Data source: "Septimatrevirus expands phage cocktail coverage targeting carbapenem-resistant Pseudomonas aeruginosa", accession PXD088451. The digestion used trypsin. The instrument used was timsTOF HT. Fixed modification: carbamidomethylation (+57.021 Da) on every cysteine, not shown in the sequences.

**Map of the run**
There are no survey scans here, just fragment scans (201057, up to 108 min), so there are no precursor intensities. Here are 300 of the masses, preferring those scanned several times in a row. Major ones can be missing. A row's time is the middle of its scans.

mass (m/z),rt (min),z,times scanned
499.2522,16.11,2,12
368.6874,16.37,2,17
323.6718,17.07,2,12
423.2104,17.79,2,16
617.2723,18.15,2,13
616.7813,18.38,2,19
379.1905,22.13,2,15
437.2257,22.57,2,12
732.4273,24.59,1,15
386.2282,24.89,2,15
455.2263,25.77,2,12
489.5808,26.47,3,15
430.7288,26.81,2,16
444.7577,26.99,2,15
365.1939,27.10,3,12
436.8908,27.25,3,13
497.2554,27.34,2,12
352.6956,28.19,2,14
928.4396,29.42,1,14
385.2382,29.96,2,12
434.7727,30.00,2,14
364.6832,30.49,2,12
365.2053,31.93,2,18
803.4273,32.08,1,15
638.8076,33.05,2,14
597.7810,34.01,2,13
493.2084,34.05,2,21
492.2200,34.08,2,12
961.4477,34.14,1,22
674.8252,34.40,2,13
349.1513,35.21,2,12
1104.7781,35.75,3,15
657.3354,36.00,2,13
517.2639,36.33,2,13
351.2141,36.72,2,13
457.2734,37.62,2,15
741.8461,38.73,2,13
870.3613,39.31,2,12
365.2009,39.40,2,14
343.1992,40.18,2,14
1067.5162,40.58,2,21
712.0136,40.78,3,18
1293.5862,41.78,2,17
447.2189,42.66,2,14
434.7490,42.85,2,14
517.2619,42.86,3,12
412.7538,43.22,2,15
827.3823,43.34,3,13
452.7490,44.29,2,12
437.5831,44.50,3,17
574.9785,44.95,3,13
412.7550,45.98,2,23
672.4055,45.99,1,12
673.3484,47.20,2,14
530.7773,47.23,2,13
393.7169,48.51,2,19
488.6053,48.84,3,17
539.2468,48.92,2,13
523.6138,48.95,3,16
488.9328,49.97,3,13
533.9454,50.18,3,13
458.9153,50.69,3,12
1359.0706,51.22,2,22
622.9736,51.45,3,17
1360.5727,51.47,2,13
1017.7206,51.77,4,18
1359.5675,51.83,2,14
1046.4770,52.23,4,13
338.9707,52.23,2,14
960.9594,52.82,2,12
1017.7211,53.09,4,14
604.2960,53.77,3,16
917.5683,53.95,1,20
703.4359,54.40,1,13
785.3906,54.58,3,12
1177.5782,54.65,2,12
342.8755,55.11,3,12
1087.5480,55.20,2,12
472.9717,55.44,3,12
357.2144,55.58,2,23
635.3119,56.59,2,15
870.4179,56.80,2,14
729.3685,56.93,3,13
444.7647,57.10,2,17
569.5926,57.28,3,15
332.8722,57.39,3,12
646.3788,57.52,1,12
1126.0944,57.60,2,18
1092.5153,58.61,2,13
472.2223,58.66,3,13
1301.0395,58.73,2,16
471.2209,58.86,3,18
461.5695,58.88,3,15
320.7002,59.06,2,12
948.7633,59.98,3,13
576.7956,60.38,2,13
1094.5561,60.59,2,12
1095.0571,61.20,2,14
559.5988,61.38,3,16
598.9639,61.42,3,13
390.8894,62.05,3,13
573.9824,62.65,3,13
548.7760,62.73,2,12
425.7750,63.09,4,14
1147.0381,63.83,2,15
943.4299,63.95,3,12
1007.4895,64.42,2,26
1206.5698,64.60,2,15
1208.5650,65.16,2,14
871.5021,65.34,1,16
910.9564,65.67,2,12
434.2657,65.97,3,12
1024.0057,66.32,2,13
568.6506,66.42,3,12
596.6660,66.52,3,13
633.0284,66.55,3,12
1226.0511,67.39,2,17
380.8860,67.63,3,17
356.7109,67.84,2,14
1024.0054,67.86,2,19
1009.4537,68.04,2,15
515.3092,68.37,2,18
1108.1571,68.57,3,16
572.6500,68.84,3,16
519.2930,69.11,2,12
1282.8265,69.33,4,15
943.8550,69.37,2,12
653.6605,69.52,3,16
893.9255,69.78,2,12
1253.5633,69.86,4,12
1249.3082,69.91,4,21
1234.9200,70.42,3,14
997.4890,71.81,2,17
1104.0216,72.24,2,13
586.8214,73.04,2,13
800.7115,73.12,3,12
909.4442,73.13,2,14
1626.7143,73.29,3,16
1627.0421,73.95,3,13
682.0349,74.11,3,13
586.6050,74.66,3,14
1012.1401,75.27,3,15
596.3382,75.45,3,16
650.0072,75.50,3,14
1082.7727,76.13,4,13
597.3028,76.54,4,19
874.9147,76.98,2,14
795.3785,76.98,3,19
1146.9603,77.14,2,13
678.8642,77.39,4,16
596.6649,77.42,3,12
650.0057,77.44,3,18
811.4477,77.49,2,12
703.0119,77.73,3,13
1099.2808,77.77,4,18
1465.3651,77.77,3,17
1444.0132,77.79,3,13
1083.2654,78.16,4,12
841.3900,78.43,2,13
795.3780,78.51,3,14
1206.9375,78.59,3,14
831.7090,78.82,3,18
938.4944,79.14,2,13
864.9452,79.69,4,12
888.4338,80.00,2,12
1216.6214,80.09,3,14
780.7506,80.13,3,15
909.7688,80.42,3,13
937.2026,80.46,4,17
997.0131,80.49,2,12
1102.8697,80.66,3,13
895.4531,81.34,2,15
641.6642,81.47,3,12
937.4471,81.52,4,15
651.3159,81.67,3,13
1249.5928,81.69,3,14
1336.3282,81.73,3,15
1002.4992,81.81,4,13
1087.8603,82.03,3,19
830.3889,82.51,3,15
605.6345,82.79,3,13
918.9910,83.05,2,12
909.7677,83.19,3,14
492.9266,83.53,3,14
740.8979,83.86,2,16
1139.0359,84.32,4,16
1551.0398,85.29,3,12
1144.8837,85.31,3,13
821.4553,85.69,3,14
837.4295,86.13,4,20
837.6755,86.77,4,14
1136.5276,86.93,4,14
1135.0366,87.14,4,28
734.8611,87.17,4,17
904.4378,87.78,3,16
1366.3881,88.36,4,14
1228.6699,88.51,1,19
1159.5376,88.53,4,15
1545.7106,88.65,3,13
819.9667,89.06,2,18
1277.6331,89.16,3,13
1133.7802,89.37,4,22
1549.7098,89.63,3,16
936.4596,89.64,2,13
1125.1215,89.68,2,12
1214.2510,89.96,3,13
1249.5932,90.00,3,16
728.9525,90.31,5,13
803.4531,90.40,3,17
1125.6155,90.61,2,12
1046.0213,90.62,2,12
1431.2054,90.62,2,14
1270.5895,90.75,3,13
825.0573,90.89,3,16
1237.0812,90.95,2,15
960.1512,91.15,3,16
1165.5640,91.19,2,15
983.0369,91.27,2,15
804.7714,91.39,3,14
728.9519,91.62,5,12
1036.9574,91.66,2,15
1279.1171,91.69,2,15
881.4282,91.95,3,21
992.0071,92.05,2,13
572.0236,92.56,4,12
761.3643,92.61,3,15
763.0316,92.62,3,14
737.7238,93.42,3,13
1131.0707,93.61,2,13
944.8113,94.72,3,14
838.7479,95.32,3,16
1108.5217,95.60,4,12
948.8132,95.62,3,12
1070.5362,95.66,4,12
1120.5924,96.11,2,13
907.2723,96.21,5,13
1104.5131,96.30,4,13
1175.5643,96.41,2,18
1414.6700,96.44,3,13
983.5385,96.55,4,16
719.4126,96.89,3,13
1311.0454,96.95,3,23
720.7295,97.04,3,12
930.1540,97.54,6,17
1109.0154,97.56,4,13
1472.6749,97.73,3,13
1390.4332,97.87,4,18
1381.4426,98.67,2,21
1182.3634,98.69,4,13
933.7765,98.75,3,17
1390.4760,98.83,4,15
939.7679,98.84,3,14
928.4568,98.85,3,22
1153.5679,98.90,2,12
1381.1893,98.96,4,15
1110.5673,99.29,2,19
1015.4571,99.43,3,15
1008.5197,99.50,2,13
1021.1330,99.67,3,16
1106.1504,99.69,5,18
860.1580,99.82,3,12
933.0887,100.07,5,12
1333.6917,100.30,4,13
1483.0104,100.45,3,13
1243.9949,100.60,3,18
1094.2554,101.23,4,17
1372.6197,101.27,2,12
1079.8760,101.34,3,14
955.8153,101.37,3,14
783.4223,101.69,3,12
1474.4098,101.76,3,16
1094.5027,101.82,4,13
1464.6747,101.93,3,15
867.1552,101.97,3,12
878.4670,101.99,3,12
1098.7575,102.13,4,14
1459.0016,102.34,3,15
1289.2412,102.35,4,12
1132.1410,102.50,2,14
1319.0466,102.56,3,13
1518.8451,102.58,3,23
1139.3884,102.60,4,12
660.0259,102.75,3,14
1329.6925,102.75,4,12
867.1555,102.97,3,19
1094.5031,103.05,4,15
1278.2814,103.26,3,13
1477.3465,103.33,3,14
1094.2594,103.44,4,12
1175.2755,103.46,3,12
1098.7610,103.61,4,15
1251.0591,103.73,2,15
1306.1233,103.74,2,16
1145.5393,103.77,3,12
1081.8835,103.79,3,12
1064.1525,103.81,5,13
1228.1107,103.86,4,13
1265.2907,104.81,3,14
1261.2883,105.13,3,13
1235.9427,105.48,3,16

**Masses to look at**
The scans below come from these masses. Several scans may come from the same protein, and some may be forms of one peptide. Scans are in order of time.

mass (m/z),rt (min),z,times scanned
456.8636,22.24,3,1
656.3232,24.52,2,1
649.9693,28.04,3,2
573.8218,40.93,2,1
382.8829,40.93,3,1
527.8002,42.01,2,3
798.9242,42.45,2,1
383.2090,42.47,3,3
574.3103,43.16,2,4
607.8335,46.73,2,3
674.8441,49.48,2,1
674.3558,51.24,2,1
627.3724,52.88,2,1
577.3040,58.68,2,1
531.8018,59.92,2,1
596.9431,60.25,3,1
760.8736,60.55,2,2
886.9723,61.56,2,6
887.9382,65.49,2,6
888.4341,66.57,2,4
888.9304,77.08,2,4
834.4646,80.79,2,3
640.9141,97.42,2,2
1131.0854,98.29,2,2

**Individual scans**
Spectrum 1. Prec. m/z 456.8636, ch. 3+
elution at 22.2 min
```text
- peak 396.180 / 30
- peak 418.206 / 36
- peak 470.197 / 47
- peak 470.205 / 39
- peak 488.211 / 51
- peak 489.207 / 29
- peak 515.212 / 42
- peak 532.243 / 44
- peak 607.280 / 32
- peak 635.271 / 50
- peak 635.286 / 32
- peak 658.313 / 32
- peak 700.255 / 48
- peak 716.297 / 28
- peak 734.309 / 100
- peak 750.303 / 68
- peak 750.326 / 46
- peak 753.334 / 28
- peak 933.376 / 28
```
Assignment: RDESFDSNQDR
Assignment confidence: 99%
Other contenders: none
Peak identities: 418.21 (y3); 532.24 (y4); 734.31 (y6); 488.21 (b4); 635.27 (b5); 750.30 (b6); 515.21 (y4-NH3); 716.30 (y6-H2O); 470.20 (b4-H2O); 933.38 (b8-H2O); 607.28 (a5)

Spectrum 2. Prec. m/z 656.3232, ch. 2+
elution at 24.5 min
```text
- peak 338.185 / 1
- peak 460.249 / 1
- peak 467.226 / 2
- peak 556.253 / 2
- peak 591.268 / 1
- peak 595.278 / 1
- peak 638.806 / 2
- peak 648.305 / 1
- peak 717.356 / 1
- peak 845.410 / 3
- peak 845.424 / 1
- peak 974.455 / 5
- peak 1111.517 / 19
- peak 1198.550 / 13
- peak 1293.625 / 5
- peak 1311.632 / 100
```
Assignment: ISHEQEQIGDR
Assignment confidence: 99%
Other contenders: none
Peak identities: 460.25 (y4); 717.36 (y6); 845.41 (y7); 974.46 (y8); 1111.52 (y9); 556.25 (y9^2); 1198.55 (y10); 338.19 (b3); 467.23 (b4); 595.28 (b5); 591.27 (y10-NH3^2); 1311.63 (prec)

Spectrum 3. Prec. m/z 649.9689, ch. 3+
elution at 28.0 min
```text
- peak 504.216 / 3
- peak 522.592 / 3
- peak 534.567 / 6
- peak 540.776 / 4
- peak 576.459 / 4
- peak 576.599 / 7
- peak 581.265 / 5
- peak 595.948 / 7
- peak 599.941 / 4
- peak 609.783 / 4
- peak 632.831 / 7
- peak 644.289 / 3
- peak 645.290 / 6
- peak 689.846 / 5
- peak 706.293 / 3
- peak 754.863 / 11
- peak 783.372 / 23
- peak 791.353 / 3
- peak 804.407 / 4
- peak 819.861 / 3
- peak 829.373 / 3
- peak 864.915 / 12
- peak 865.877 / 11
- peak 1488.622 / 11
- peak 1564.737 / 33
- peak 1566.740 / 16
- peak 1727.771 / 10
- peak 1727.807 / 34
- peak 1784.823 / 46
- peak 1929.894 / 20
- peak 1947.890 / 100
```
Assignment: YGYGEDGKHHETNLEAK
Assignment confidence: 99%
Other contenders: none
Peak identities: 804.41 (y7); 689.85 (y12^2); 1564.74 (y14); 1727.81 (y15); 1784.82 (y16); 504.22 (b9^2); 1488.62 (b13); 865.88 (b15^2); 644.29 (prec-NH3^3); 1947.89 (prec)

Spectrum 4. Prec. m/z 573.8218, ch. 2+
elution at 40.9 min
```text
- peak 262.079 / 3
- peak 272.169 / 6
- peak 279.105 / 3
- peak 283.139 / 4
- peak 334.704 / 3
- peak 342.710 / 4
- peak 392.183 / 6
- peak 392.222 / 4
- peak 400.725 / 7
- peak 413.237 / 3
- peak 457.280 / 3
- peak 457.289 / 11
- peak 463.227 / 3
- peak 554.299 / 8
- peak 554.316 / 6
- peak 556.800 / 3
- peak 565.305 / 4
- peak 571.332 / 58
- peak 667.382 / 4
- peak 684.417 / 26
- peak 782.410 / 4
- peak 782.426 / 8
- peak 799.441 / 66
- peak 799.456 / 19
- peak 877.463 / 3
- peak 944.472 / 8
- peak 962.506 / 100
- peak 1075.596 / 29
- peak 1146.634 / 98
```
Assignment: ALYDLNGKPR
Assignment confidence: 99%
Other contenders: none
Peak identities: 272.17 (y2); 457.29 (y4); 571.33 (y5); 684.42 (y6); 342.71 (y6^2); 799.44 (y7); 962.51 (y8); 1075.60 (y9); 463.23 (b4); 554.30 (y5-NH3); 667.38 (y6-NH3); 782.41 (y7-NH3); 565.31 (prec-NH3^2); 1146.63 (prec); 392.18 (LYD internal)

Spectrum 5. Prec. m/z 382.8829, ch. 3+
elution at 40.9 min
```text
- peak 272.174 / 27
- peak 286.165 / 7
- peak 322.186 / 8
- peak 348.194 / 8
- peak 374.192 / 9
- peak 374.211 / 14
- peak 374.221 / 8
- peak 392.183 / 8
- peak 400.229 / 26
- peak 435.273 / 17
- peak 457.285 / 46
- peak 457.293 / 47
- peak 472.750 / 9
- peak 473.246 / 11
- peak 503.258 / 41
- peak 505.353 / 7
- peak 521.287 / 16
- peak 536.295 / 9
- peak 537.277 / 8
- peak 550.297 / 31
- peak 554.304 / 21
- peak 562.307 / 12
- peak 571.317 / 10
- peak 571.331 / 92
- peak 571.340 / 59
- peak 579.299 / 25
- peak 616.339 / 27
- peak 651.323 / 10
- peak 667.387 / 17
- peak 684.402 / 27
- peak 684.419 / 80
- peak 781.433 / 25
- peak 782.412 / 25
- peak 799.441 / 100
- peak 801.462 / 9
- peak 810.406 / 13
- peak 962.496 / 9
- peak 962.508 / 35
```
The same neutral mass as scan 4, in a different charge state and at about the same time. Shared peaks include that scan's y2, y4, y5, y6, y7 and y8.
Assignment: ALYDLNGKPR
Assignment confidence: 99%
Other contenders: none
Peak identities: 272.17 (y2); 457.29 (y4); 571.33 (y5); 286.17 (y5^2); 684.42 (y6); 799.44 (y7); 400.23 (y7^2); 962.51 (y8); 348.19 (b3); 554.30 (y5-NH3); 667.39 (y6-NH3); 781.43 (y7-H2O); 782.41 (y7-NH3); 472.75 (y8-H2O^2); 473.25 (y8-NH3^2); 392.18 (LYD internal)

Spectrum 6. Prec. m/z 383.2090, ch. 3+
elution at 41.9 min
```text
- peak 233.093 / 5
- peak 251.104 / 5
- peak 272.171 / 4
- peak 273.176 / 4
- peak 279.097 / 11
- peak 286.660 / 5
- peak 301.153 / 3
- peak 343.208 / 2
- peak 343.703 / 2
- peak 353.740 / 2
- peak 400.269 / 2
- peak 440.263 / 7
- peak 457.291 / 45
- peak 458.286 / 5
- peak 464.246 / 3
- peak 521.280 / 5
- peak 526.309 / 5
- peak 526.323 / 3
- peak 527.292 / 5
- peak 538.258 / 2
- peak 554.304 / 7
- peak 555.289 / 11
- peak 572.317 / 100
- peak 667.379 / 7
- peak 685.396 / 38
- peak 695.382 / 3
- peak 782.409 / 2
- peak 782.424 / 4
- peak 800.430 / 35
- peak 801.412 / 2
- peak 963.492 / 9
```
Against scan 4, this peptide measures about 0.98 Da heavier. Shared peaks include scan 4's y2 and y4. Moved by the same mass: scan 4's y5 to 572.32, y6 to 685.40, y7 to 800.43, y8 to 963.49.
Assignment: ALYDLN(+0.98)GKPR
Assignment confidence: 99%
Other contenders: none
Peak identities: 272.17 (y2); 400.27 (y3); 457.29 (y4); 572.32 (y5); 286.66 (y5^2); 685.40 (y6); 343.21 (y6^2); 800.43 (y7); 963.49 (y8); 440.26 (y4-NH3); 555.29 (y5-NH3); 782.41 (y7-H2O); 251.10 (YD-CO internal); 279.10 (YD internal); 301.15 (N(+0.98)GK internal)

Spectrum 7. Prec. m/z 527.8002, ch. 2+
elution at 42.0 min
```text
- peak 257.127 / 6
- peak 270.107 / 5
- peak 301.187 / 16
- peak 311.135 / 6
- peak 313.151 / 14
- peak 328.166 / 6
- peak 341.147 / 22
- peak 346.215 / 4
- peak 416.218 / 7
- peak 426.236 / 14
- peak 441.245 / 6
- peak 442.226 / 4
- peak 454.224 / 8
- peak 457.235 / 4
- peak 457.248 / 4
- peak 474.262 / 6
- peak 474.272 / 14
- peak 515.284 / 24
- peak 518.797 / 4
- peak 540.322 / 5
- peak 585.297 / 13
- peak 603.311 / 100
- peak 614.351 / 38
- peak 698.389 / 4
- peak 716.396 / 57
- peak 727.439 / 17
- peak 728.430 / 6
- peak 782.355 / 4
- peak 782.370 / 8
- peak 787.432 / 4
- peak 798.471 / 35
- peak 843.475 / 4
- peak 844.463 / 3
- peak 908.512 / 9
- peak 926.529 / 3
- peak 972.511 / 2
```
Assignment: AGQALVVDPGK
Assignment confidence: 99%
Other contenders: none
Peak identities: 301.19 (y3); 416.22 (y4); 515.28 (y5); 614.35 (y6); 727.44 (y7); 798.47 (y8); 926.53 (y9); 257.13 (b3); 328.17 (b4); 441.25 (b5); 540.32 (b6); 908.51 (y9-H2O); 311.14 (b4-NH3); 518.80 (prec-H2O^2)

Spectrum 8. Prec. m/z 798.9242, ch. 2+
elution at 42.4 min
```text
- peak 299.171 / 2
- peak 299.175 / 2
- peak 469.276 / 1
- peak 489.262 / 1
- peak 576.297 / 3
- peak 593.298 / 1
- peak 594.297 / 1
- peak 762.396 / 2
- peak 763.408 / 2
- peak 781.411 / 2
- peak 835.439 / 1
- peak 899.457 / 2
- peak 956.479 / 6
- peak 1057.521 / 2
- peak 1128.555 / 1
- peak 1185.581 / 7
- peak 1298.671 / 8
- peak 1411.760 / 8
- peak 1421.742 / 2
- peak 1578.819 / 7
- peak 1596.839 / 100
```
Assignment: GQLLGATGHSVSGEGVK
Assignment confidence: 99%
Other contenders: none
Peak identities: 489.26 (y5); 576.30 (y6); 762.40 (y8); 899.46 (y9); 956.48 (y10); 1057.52 (y11); 1128.56 (y12); 1185.58 (y13); 593.30 (y13^2); 1298.67 (y14); 1411.76 (y15); 299.17 (b3); 469.28 (b5); 835.44 (b9); 1596.84 (prec)

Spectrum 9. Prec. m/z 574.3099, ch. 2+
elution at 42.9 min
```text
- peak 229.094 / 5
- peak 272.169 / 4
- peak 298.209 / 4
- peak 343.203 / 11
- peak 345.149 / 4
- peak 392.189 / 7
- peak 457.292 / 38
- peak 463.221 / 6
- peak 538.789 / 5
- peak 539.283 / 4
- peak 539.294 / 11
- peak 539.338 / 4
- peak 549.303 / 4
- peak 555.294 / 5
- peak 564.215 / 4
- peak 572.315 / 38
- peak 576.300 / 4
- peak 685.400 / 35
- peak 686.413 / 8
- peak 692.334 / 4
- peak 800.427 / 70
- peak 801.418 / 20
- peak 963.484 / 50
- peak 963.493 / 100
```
The same neutral mass as scan 6, at another charge. Recurring here: scan 6's y2, y4, y5, y6, y6^2, y7 and y8.
Assignment: ALYDLN(+0.98)GKPR
Assignment confidence: 99%
Other contenders: none
Peak identities: 272.17 (y2); 457.29 (y4); 572.32 (y5); 685.40 (y6); 343.20 (y6^2); 800.43 (y7); 963.49 (y8); 538.79 (y9^2); 463.22 (b4); 576.30 (b5); 555.29 (y5-NH3)

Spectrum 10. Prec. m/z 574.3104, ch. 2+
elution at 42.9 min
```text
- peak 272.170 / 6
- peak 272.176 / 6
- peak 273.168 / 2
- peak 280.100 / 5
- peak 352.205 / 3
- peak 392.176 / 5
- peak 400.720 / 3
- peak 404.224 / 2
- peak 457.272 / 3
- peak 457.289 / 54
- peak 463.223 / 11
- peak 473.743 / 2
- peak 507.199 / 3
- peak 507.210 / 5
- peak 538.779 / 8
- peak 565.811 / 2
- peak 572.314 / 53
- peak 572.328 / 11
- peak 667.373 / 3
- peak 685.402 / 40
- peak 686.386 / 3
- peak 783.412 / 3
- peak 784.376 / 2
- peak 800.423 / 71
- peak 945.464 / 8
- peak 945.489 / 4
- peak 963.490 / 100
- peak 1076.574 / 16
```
Same precursor as scan 9 and at about the same time. Recurring here: scan 9's b4, y2, y4, y5, y6, y7 and y8.
Assignment: ALYDLN(+0.98)GKPR
Assignment confidence: 99%
Other contenders: none
Peak identities: 272.17 (y2); 457.29 (y4); 572.31 (y5); 685.40 (y6); 800.42 (y7); 400.72 (y7^2); 963.49 (y8); 1076.57 (y9); 463.22 (b4); 783.41 (y7-NH3); 945.49 (y8-H2O); 473.74 (y8-NH3^2); 507.21 (YDLN(+0.98) internal)

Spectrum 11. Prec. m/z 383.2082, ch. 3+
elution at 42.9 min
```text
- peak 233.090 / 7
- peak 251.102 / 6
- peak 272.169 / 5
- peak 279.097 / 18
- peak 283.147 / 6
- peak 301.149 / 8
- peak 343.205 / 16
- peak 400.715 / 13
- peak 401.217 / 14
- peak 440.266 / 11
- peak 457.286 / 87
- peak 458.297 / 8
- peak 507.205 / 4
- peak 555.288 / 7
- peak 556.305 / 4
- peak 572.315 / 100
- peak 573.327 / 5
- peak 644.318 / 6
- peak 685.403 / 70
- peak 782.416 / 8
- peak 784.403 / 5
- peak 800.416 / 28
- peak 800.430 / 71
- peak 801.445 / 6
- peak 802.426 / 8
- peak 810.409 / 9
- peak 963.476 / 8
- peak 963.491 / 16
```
The same precursor as scan 6. Shared peaks include scan 6's y2, y4, y5, y6, y6^2, y7 and y8.
Assignment: ALYDLN(+0.98)GKPR
Assignment confidence: 99%
Other contenders: none
Peak identities: 272.17 (y2); 457.29 (y4); 572.32 (y5); 685.40 (y6); 343.21 (y6^2); 800.43 (y7); 400.72 (y7^2); 963.49 (y8); 440.27 (y4-NH3); 555.29 (y5-NH3); 782.42 (y7-H2O); 251.10 (YD-CO internal); 279.10 (YD internal); 301.15 (N(+0.98)GK internal)

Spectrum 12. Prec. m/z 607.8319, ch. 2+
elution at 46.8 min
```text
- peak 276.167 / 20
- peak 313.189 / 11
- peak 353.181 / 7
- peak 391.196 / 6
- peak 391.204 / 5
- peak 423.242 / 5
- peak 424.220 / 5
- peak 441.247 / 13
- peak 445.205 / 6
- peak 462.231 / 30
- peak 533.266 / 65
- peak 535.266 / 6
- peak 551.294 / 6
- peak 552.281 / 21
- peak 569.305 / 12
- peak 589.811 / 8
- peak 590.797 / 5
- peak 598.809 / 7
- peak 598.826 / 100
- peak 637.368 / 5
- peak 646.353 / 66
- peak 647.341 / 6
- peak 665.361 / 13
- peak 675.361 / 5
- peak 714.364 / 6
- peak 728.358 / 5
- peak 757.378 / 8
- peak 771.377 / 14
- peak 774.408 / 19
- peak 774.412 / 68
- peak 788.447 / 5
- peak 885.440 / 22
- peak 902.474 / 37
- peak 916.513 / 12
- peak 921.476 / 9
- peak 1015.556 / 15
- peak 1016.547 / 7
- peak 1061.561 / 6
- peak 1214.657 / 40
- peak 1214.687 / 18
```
Assignment: QALQQLAADTR
Assignment confidence: 99%
Other contenders: none
Peak identities: 276.17 (y2); 391.20 (y3); 462.23 (y4); 533.27 (y5); 646.35 (y6); 774.41 (y7); 902.47 (y8); 1015.56 (y9); 313.19 (b3); 441.25 (b4); 569.31 (b5); 445.21 (y4-NH3); 757.38 (y7-NH3); 885.44 (y8-NH3); 424.22 (b4-NH3); 551.29 (b5-H2O); 552.28 (b5-NH3); 665.36 (b6-NH3); 921.48 (b9-H2O); 598.83 (prec-H2O^2); 1214.66 (prec)

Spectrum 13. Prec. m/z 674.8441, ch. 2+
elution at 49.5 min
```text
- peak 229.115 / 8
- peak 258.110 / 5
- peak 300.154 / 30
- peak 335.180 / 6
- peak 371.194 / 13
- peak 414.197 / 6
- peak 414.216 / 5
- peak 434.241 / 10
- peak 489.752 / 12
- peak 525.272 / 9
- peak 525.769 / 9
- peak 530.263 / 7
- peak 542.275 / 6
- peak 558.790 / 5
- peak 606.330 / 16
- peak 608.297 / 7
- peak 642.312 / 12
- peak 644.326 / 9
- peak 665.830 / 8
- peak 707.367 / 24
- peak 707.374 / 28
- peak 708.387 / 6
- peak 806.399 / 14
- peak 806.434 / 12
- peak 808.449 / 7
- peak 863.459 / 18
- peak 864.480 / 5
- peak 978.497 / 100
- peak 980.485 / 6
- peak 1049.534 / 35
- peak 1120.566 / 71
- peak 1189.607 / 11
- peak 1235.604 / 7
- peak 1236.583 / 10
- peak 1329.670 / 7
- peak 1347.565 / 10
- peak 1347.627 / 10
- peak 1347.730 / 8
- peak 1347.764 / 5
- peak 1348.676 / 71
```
Assignment: IDAAN(+0.98)GVTTAVGMK
Assignment confidence: 99%
Other contenders: none
Peak identities: 335.18 (y3); 434.24 (y4); 606.33 (y6); 707.37 (y7); 806.43 (y8); 863.46 (y9); 978.50 (y10); 489.75 (y10^2); 1049.53 (y11); 525.27 (y11^2); 1120.57 (y12); 1235.60 (y13); 229.12 (b2); 300.15 (b3); 371.19 (b4); 642.31 (b7); 665.83 (prec-H2O^2); 1348.68 (prec); 258.11 (DAA internal); 525.77 (y11^2 M+1)

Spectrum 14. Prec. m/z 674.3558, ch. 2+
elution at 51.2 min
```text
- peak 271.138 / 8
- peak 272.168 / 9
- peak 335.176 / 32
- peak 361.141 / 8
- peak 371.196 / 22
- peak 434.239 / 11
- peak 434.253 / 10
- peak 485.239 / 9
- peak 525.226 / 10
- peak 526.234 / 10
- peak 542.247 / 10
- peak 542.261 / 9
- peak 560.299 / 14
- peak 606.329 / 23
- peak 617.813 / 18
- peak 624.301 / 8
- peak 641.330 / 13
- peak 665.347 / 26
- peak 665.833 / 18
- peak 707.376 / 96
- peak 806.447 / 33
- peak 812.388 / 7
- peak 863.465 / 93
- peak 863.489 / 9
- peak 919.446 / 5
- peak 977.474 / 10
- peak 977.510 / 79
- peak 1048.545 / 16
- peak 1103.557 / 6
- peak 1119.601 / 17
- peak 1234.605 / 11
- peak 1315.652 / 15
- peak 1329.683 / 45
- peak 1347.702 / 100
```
Relative to scan 13, the neutral mass is about 0.98 Da lighter. The peaks in common include that scan's b4, y3, y4, y6, y7, y8 and y9. Shifted by that mass: that scan's b7 to 641.33, y10 to 977.51, y11 to 1048.55, y12 to 1119.60, y13 to 1234.61.
Assignment: IDAANGVTTAVGMK
Assignment confidence: 99%
Other contenders: none
Peak identities: 335.18 (y3); 434.24 (y4); 606.33 (y6); 707.38 (y7); 806.45 (y8); 863.47 (y9); 977.51 (y10); 1048.55 (y11); 1119.60 (y12); 560.30 (y12^2); 1234.61 (y13); 617.81 (y13^2); 371.20 (b4); 485.24 (b5); 542.26 (b6); 641.33 (b7); 525.23 (b6-NH3); 624.30 (b7-NH3); 665.35 (prec-H2O^2); 665.83 (prec-NH3^2); 1347.70 (prec)

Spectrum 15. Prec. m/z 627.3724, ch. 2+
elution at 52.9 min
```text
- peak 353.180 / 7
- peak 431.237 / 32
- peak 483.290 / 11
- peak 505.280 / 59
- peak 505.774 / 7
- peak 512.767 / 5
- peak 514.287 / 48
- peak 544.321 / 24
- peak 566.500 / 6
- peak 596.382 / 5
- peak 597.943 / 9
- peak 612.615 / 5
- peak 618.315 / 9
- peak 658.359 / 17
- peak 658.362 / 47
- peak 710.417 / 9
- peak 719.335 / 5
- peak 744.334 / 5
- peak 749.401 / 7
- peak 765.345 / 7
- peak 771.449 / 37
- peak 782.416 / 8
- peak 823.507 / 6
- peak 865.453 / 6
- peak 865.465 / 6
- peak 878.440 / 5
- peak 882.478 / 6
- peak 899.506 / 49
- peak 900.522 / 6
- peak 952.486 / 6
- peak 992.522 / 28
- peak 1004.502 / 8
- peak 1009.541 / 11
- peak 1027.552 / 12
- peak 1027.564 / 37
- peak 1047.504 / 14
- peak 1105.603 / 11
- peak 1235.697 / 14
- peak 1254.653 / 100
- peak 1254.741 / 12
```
Assignment: LIQQLNLQQR
Assignment confidence: 99%
Other contenders: none
Peak identities: 431.24 (y3); 544.32 (y4); 658.36 (y5); 771.45 (y6); 899.51 (y7); 1027.56 (y8); 514.29 (y8^2); 483.29 (b4); 596.38 (b5); 710.42 (b6); 823.51 (b7); 882.48 (y7-NH3); 505.77 (y8-NH3^2)

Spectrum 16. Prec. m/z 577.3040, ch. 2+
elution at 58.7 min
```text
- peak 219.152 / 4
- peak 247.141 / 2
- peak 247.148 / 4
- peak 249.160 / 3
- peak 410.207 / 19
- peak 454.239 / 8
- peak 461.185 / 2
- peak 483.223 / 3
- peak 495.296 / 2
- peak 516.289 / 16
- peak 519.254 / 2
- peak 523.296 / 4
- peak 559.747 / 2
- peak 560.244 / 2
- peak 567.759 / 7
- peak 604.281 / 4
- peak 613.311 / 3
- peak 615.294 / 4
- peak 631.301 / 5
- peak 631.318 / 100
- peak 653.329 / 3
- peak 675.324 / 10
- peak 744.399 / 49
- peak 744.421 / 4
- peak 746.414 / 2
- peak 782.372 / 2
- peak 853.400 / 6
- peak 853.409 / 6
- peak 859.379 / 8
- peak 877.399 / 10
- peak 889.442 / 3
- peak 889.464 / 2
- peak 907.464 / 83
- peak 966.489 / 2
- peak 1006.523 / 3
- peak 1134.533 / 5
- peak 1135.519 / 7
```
Assignment: FVYLN(+0.98)GNIGR
Assignment confidence: 99%
Other contenders: none
Peak identities: 516.29 (y5); 631.32 (y6); 744.40 (y7); 907.46 (y8); 454.24 (y8^2); 1006.52 (y9); 247.14 (b2); 410.21 (b3); 523.30 (b4); 219.15 (a2); 495.30 (a4)

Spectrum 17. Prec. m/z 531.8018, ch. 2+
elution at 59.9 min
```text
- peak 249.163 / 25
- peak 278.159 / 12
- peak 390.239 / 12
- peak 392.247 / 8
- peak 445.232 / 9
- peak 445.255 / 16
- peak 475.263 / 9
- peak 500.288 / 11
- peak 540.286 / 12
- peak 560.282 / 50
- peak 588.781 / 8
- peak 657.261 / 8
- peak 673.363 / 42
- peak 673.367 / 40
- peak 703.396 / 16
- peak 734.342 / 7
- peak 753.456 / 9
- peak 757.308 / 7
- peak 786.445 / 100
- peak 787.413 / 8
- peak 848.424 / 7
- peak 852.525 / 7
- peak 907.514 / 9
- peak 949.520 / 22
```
Assignment: LYLIDGGGVR
Assignment confidence: 99%
Other contenders: none
Peak identities: 445.26 (y5); 560.28 (y6); 673.36 (y7); 786.45 (y8); 949.52 (y9); 475.26 (y9^2); 390.24 (b3); 249.16 (a2)

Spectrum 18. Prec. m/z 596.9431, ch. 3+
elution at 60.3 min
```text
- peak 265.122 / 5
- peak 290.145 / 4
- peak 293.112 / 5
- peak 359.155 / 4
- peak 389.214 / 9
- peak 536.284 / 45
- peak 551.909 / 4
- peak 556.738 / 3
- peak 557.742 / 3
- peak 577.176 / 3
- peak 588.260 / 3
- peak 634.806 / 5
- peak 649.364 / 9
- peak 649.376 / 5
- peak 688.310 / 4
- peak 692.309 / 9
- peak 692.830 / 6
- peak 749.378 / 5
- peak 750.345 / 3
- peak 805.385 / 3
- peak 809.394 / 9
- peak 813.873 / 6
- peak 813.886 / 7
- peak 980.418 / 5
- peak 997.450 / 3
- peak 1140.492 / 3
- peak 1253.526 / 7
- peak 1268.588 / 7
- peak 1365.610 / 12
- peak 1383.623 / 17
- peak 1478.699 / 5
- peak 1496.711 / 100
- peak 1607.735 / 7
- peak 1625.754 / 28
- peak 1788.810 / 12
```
Assignment: YEIDKDTDCLFVDR
Assignment confidence: 99%
Other contenders: none
Peak identities: 290.15 (y2); 389.21 (y3); 536.28 (y4); 649.36 (y5); 809.39 (y6); 1140.49 (y9); 1268.59 (y10); 634.81 (y10^2); 1383.62 (y11); 692.31 (y11^2); 1496.71 (y12); 1625.75 (y13); 293.11 (b2); 980.42 (b8); 1253.53 (b10); 750.35 (b12^2); 1365.61 (y11-H2O); 1478.70 (y12-H2O); 1607.74 (y13-H2O); 265.12 (a2); 1788.81 (prec); 359.16 (DKD internal)

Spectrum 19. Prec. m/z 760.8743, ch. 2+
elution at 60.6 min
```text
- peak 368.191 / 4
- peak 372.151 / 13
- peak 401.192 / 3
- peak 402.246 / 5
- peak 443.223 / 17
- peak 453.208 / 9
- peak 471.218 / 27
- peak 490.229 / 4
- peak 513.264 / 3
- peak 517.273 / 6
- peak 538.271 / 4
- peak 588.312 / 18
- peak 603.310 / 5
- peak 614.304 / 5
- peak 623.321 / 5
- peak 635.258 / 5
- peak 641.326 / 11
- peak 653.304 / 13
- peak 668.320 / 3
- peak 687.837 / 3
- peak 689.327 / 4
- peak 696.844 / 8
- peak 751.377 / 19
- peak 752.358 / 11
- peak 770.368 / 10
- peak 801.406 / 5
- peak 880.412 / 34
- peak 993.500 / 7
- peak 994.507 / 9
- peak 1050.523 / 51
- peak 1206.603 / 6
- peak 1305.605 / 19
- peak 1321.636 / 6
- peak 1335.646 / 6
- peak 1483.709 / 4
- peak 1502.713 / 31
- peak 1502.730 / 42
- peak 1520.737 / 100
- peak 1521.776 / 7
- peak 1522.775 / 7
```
Assignment: GAADGVGLEYAN(+0.98)GLGR
Assignment confidence: 99%
Other contenders: none
Peak identities: 402.25 (y4); 517.27 (y5); 588.31 (y6); 751.38 (y7); 880.41 (y8); 993.50 (y9); 1050.52 (y10); 1206.60 (y12); 1321.64 (y13); 696.84 (y14^2); 372.15 (b5); 471.22 (b6); 641.33 (b8); 770.37 (b9); 687.84 (y14-H2O^2); 453.21 (b6-H2O); 623.32 (b8-H2O); 443.22 (a6); 752.36 (prec-NH3^2); 1520.74 (prec)

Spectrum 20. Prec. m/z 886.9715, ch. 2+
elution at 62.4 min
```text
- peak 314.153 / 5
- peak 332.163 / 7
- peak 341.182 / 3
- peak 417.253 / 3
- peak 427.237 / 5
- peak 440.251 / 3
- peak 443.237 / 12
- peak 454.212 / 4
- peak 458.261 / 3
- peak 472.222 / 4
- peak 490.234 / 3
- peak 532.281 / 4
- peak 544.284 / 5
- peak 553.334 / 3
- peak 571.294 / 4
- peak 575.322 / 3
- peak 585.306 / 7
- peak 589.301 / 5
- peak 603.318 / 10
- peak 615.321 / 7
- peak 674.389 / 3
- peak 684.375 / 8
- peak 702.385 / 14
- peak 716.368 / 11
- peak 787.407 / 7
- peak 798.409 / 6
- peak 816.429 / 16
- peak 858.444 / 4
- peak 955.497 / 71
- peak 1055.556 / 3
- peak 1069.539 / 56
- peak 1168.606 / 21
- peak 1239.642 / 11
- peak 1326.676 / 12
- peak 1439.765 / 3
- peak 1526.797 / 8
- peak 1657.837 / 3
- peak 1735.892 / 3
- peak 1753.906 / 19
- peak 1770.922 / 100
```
Assignment: not identified

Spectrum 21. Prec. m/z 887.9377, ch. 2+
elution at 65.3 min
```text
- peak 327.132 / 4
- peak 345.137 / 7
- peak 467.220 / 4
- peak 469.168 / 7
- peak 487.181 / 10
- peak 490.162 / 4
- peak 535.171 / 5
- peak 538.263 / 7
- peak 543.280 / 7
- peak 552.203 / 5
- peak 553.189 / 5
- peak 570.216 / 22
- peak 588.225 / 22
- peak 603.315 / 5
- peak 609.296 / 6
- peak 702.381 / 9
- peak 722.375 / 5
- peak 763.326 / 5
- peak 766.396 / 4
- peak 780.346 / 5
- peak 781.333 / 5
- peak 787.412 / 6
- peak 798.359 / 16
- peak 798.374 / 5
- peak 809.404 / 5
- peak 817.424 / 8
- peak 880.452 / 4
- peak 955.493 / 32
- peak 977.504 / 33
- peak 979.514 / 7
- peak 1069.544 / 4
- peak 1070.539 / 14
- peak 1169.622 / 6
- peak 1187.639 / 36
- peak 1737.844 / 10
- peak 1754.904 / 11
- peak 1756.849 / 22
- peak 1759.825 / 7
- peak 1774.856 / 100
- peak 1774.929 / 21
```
Assignment: ENNETPLPASLAAYER
Assignment confidence: 99%
Other contenders: none
Peak identities: 467.22 (y3); 538.26 (y4); 609.30 (y5); 722.38 (y6); 809.40 (y7); 880.45 (y8); 977.50 (y9); 1187.64 (y11); 766.40 (y14^2); 487.18 (b4); 588.23 (b5); 798.36 (b7); 1169.62 (y11-H2O); 469.17 (b4-H2O); 570.22 (b5-H2O); 780.35 (b7-H2O); 781.33 (b7-NH3); 1774.86 (prec); 345.14 (NET internal)

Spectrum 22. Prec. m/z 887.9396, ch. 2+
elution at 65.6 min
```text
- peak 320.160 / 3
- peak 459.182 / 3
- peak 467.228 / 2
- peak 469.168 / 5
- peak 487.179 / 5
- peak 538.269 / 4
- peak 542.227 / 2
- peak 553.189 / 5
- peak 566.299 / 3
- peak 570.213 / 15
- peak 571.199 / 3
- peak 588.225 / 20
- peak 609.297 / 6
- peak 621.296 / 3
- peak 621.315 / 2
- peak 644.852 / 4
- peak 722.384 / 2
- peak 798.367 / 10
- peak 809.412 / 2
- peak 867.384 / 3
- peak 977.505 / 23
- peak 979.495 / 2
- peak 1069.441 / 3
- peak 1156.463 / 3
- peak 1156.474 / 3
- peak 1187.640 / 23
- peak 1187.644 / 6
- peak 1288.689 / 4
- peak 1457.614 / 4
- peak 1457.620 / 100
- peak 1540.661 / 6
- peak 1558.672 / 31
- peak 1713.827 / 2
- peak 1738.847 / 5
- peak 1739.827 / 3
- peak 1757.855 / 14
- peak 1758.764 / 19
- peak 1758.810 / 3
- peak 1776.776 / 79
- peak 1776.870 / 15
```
Same precursor as scan 21 and at about the same time. Shared peaks include scan 21's b7, y3, y4, y5, y6, y7, y9 and y11.
Assignment: ENNETPLPASLAAYER
Assignment confidence: 99%
Other contenders: none
Peak identities: 467.23 (y3); 538.27 (y4); 609.30 (y5); 722.38 (y6); 809.41 (y7); 977.51 (y9); 1187.64 (y11); 1288.69 (y12); 644.85 (y12^2); 487.18 (b4); 588.23 (b5); 798.37 (b7); 469.17 (b4-H2O); 570.21 (b5-H2O); 571.20 (b5-NH3); 459.18 (a4)
Probably mixed in: FATPGFSSDDADDLYR [z=2] - 320.16 (b3); 867.38 (y7); 1069.44 (y9); 1156.47 (y10); 1457.62 (y13); 1558.67 (y14)

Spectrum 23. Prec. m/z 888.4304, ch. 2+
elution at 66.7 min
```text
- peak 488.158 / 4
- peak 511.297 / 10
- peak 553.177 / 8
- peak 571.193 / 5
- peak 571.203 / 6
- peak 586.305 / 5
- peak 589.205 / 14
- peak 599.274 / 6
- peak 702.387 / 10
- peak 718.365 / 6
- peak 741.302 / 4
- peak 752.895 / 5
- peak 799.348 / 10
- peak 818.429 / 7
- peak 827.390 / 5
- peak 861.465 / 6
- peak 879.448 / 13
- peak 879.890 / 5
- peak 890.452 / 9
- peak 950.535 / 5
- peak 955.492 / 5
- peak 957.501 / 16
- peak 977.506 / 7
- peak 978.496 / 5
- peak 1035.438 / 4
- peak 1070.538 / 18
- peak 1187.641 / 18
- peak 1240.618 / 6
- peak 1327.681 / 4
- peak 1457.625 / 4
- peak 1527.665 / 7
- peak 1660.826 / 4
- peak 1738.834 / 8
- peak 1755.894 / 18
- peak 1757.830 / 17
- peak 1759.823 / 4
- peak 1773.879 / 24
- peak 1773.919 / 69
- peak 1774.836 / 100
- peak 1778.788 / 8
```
Assignment: ENN(+0.98)ETPLPASLAAYER
Assignment confidence: 30%
Other contenders: EN(+0.98)NETPLPASLAAYER (prob. 30%)
Peak identities, taking the likeliest candidate: 977.51 (y9); 1187.64 (y11); 488.16 (b4); 589.21 (b5); 799.35 (b7); 571.20 (b5-H2O)

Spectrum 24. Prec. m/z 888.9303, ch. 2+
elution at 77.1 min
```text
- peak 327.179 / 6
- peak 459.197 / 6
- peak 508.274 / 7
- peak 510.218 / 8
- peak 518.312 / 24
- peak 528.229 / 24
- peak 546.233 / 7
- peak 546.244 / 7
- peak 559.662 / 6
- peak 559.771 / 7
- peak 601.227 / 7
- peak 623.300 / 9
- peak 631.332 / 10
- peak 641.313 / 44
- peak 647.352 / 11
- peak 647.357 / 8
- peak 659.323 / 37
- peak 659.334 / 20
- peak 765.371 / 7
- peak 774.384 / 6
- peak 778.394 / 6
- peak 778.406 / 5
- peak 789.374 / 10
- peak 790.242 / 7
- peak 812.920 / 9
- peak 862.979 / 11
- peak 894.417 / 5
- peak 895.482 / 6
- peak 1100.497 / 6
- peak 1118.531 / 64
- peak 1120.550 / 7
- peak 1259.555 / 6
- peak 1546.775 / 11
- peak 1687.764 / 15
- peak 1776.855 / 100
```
Assignment: ETLDSLPQDMEPVFR
Assignment confidence: 90%
Other contenders: none
Peak identities: 518.31 (y4); 647.35 (y5); 778.39 (y6); 1118.53 (y9); 559.77 (y9^2); 1546.78 (y13); 546.24 (b5); 659.32 (b6); 1259.56 (b11); 765.37 (y13-NH3^2); 528.23 (b5-H2O); 641.31 (b6-H2O); 631.33 (a6); 1776.86 (prec); 601.23 (PQDME internal)

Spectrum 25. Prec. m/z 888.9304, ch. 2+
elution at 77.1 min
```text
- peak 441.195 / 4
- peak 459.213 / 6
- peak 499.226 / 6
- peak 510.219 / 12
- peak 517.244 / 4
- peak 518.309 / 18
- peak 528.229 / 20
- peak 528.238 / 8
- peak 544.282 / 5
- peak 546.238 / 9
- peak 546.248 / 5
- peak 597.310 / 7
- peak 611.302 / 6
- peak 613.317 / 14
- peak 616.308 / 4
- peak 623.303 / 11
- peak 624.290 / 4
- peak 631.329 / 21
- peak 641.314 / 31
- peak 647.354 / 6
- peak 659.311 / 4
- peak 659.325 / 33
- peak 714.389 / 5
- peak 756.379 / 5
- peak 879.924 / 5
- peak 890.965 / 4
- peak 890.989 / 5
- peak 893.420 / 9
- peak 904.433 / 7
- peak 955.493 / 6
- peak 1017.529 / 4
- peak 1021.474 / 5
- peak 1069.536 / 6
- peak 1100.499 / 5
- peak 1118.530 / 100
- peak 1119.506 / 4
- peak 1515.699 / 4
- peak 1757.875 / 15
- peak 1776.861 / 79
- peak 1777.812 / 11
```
Same precursor as scan 24 and at about the same time. Shared peaks include scan 24's b5, b6, y4, y5 and y9.
Assignment: ETLDSLPQDMEPVFR
Assignment confidence: 99%
Other contenders: none
Peak identities: 518.31 (y4); 647.35 (y5); 893.42 (y7); 1021.47 (y8); 1118.53 (y9); 616.31 (y10^2); 459.21 (b4); 546.24 (b5); 659.33 (b6); 756.38 (b7); 441.20 (b4-H2O); 528.23 (b5-H2O); 641.31 (b6-H2O); 631.33 (a6); 879.92 (prec-H2O^2)

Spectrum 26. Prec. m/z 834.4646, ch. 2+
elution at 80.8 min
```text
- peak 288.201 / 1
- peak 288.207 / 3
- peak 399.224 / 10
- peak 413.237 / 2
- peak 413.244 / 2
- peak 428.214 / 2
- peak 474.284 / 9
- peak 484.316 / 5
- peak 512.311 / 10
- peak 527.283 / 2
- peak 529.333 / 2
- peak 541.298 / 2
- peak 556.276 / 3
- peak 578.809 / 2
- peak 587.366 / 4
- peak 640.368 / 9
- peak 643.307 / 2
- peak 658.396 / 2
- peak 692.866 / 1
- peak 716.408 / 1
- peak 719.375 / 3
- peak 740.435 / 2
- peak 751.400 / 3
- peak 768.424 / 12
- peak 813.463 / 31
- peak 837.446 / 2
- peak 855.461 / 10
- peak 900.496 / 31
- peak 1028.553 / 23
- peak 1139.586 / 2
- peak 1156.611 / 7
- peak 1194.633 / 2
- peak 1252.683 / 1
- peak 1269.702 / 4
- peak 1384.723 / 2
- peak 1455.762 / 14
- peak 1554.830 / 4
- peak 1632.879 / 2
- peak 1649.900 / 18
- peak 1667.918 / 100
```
Assignment: LVADLQQSPELWLR
Assignment confidence: 99%
Other contenders: none
Peak identities: 288.20 (y2); 474.28 (y3); 587.37 (y4); 716.41 (y5); 813.46 (y6); 900.50 (y7); 1028.55 (y8); 1156.61 (y9); 578.81 (y9^2); 1269.70 (y10); 1384.72 (y11); 692.87 (y11^2); 1455.76 (y12); 1554.83 (y13); 399.22 (b4); 512.31 (b5); 640.37 (b6); 768.42 (b7); 855.46 (b8); 1194.63 (b11); 1139.59 (y9-NH3); 719.38 (y12-H2O^2); 751.40 (b7-NH3); 837.45 (b8-H2O); 484.32 (a5); 740.44 (a7); 1667.92 (prec); 428.21 (ADLQ internal)

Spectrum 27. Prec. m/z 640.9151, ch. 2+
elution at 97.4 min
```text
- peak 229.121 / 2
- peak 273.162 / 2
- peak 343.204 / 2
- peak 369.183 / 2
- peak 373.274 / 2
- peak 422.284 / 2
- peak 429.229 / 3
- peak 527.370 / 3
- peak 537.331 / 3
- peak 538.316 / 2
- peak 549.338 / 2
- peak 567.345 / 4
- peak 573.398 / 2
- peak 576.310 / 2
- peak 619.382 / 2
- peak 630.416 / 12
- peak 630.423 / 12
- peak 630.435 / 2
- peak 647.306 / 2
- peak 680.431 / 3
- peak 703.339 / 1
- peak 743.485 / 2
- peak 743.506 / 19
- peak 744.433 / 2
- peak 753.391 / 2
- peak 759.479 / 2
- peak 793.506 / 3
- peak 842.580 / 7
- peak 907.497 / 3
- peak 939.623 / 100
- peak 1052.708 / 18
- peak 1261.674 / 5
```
Assignment: VEIPVLGSLILK
Assignment confidence: 99%
Other contenders: none
Peak identities: 373.27 (y3); 573.40 (y5); 630.42 (y6); 743.51 (y7); 842.58 (y8); 939.62 (y9); 1052.71 (y10); 229.12 (b2); 538.32 (b5)

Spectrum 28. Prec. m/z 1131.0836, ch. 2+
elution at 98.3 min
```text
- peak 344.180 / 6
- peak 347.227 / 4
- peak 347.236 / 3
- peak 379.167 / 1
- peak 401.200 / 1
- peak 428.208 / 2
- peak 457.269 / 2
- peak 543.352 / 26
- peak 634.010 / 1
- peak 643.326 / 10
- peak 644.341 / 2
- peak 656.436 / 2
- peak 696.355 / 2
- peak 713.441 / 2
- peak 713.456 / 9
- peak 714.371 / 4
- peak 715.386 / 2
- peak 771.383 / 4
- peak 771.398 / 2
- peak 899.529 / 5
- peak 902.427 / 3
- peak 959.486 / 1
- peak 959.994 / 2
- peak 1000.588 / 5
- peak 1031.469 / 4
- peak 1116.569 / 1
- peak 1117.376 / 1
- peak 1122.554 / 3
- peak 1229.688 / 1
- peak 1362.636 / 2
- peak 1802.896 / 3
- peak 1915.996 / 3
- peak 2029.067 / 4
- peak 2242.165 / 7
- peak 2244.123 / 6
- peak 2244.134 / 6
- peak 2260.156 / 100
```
Assignment: TEILGEAGMEDLTWGLPVSLK with an M+2 precursor
Assignment confidence: 99%
Other contenders: none
Peak identities: 347.23 (y3); 543.35 (y5); 656.44 (y6); 713.46 (y7); 899.53 (y8); 1000.59 (y9); 1802.90 (y17); 1916.00 (y18); 2029.07 (y19); 344.18 (b3); 457.27 (b4); 643.33 (b6); 714.37 (b7); 771.38 (b8); 902.43 (b9); 1031.47 (b10); 696.36 (b7-H2O)

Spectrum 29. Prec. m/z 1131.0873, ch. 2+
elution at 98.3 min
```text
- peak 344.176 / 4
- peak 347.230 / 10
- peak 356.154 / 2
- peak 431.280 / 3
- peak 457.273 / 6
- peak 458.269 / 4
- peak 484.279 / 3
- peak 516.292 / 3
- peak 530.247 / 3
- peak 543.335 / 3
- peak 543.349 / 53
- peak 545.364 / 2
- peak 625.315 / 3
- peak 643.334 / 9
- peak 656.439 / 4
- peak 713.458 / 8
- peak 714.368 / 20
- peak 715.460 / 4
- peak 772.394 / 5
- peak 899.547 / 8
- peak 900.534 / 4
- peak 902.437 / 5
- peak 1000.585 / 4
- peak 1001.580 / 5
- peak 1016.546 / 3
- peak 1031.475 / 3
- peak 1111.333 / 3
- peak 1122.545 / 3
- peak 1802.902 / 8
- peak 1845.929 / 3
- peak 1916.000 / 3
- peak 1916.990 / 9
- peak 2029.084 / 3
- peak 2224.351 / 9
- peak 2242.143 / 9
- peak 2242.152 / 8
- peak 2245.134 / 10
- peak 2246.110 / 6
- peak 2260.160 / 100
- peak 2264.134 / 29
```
Assignment: TEILGEAGMEDLTWGLPVSLK with an M+2 precursor
Assignment confidence: 99%
Other contenders: none
Peak identities: 347.23 (y3); 543.35 (y5); 656.44 (y6); 713.46 (y7); 899.55 (y8); 1000.59 (y9); 1802.90 (y17); 1916.00 (y18); 2029.08 (y19); 344.18 (b3); 457.27 (b4); 643.33 (b6); 714.37 (b7); 902.44 (b9); 1031.48 (b10); 625.32 (b6-H2O); 1001.58 (y9 M+1); 1916.99 (y18 M+1)

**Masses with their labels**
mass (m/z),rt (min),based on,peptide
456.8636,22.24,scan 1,RDESFDSNQDR
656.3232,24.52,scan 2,ISHEQEQIGDR
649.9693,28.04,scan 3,YGYGEDGKHHETNLEAK
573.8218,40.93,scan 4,ALYDLNGKPR
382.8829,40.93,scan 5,ALYDLNGKPR
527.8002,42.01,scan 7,AGQALVVDPGK
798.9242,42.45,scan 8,GQLLGATGHSVSGEGVK
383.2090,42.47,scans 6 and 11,ALYDLN(+0.98)GKPR
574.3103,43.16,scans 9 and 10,ALYDLN(+0.98)GKPR
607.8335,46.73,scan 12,QALQQLAADTR
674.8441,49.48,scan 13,IDAAN(+0.98)GVTTAVGMK
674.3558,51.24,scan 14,IDAANGVTTAVGMK
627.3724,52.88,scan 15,LIQQLNLQQR
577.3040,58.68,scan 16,FVYLN(+0.98)GNIGR
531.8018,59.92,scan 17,LYLIDGGGVR
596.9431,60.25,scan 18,YEIDKDTDCLFVDR
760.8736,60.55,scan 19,GAADGVGLEYAN(+0.98)GLGR
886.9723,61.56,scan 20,no label
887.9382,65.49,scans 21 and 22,ENNETPLPASLAAYER
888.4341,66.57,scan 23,ENN(+0.98)ETPLPASLAAYER (only a guess)
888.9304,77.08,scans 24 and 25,ETLDSLPQDMEPVFR
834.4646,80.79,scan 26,LVADLQQSPELWLR
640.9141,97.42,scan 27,VEIPVLGSLILK
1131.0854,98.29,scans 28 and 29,TEILGEAGMEDLTWGLPVSLK with an M+2 precursor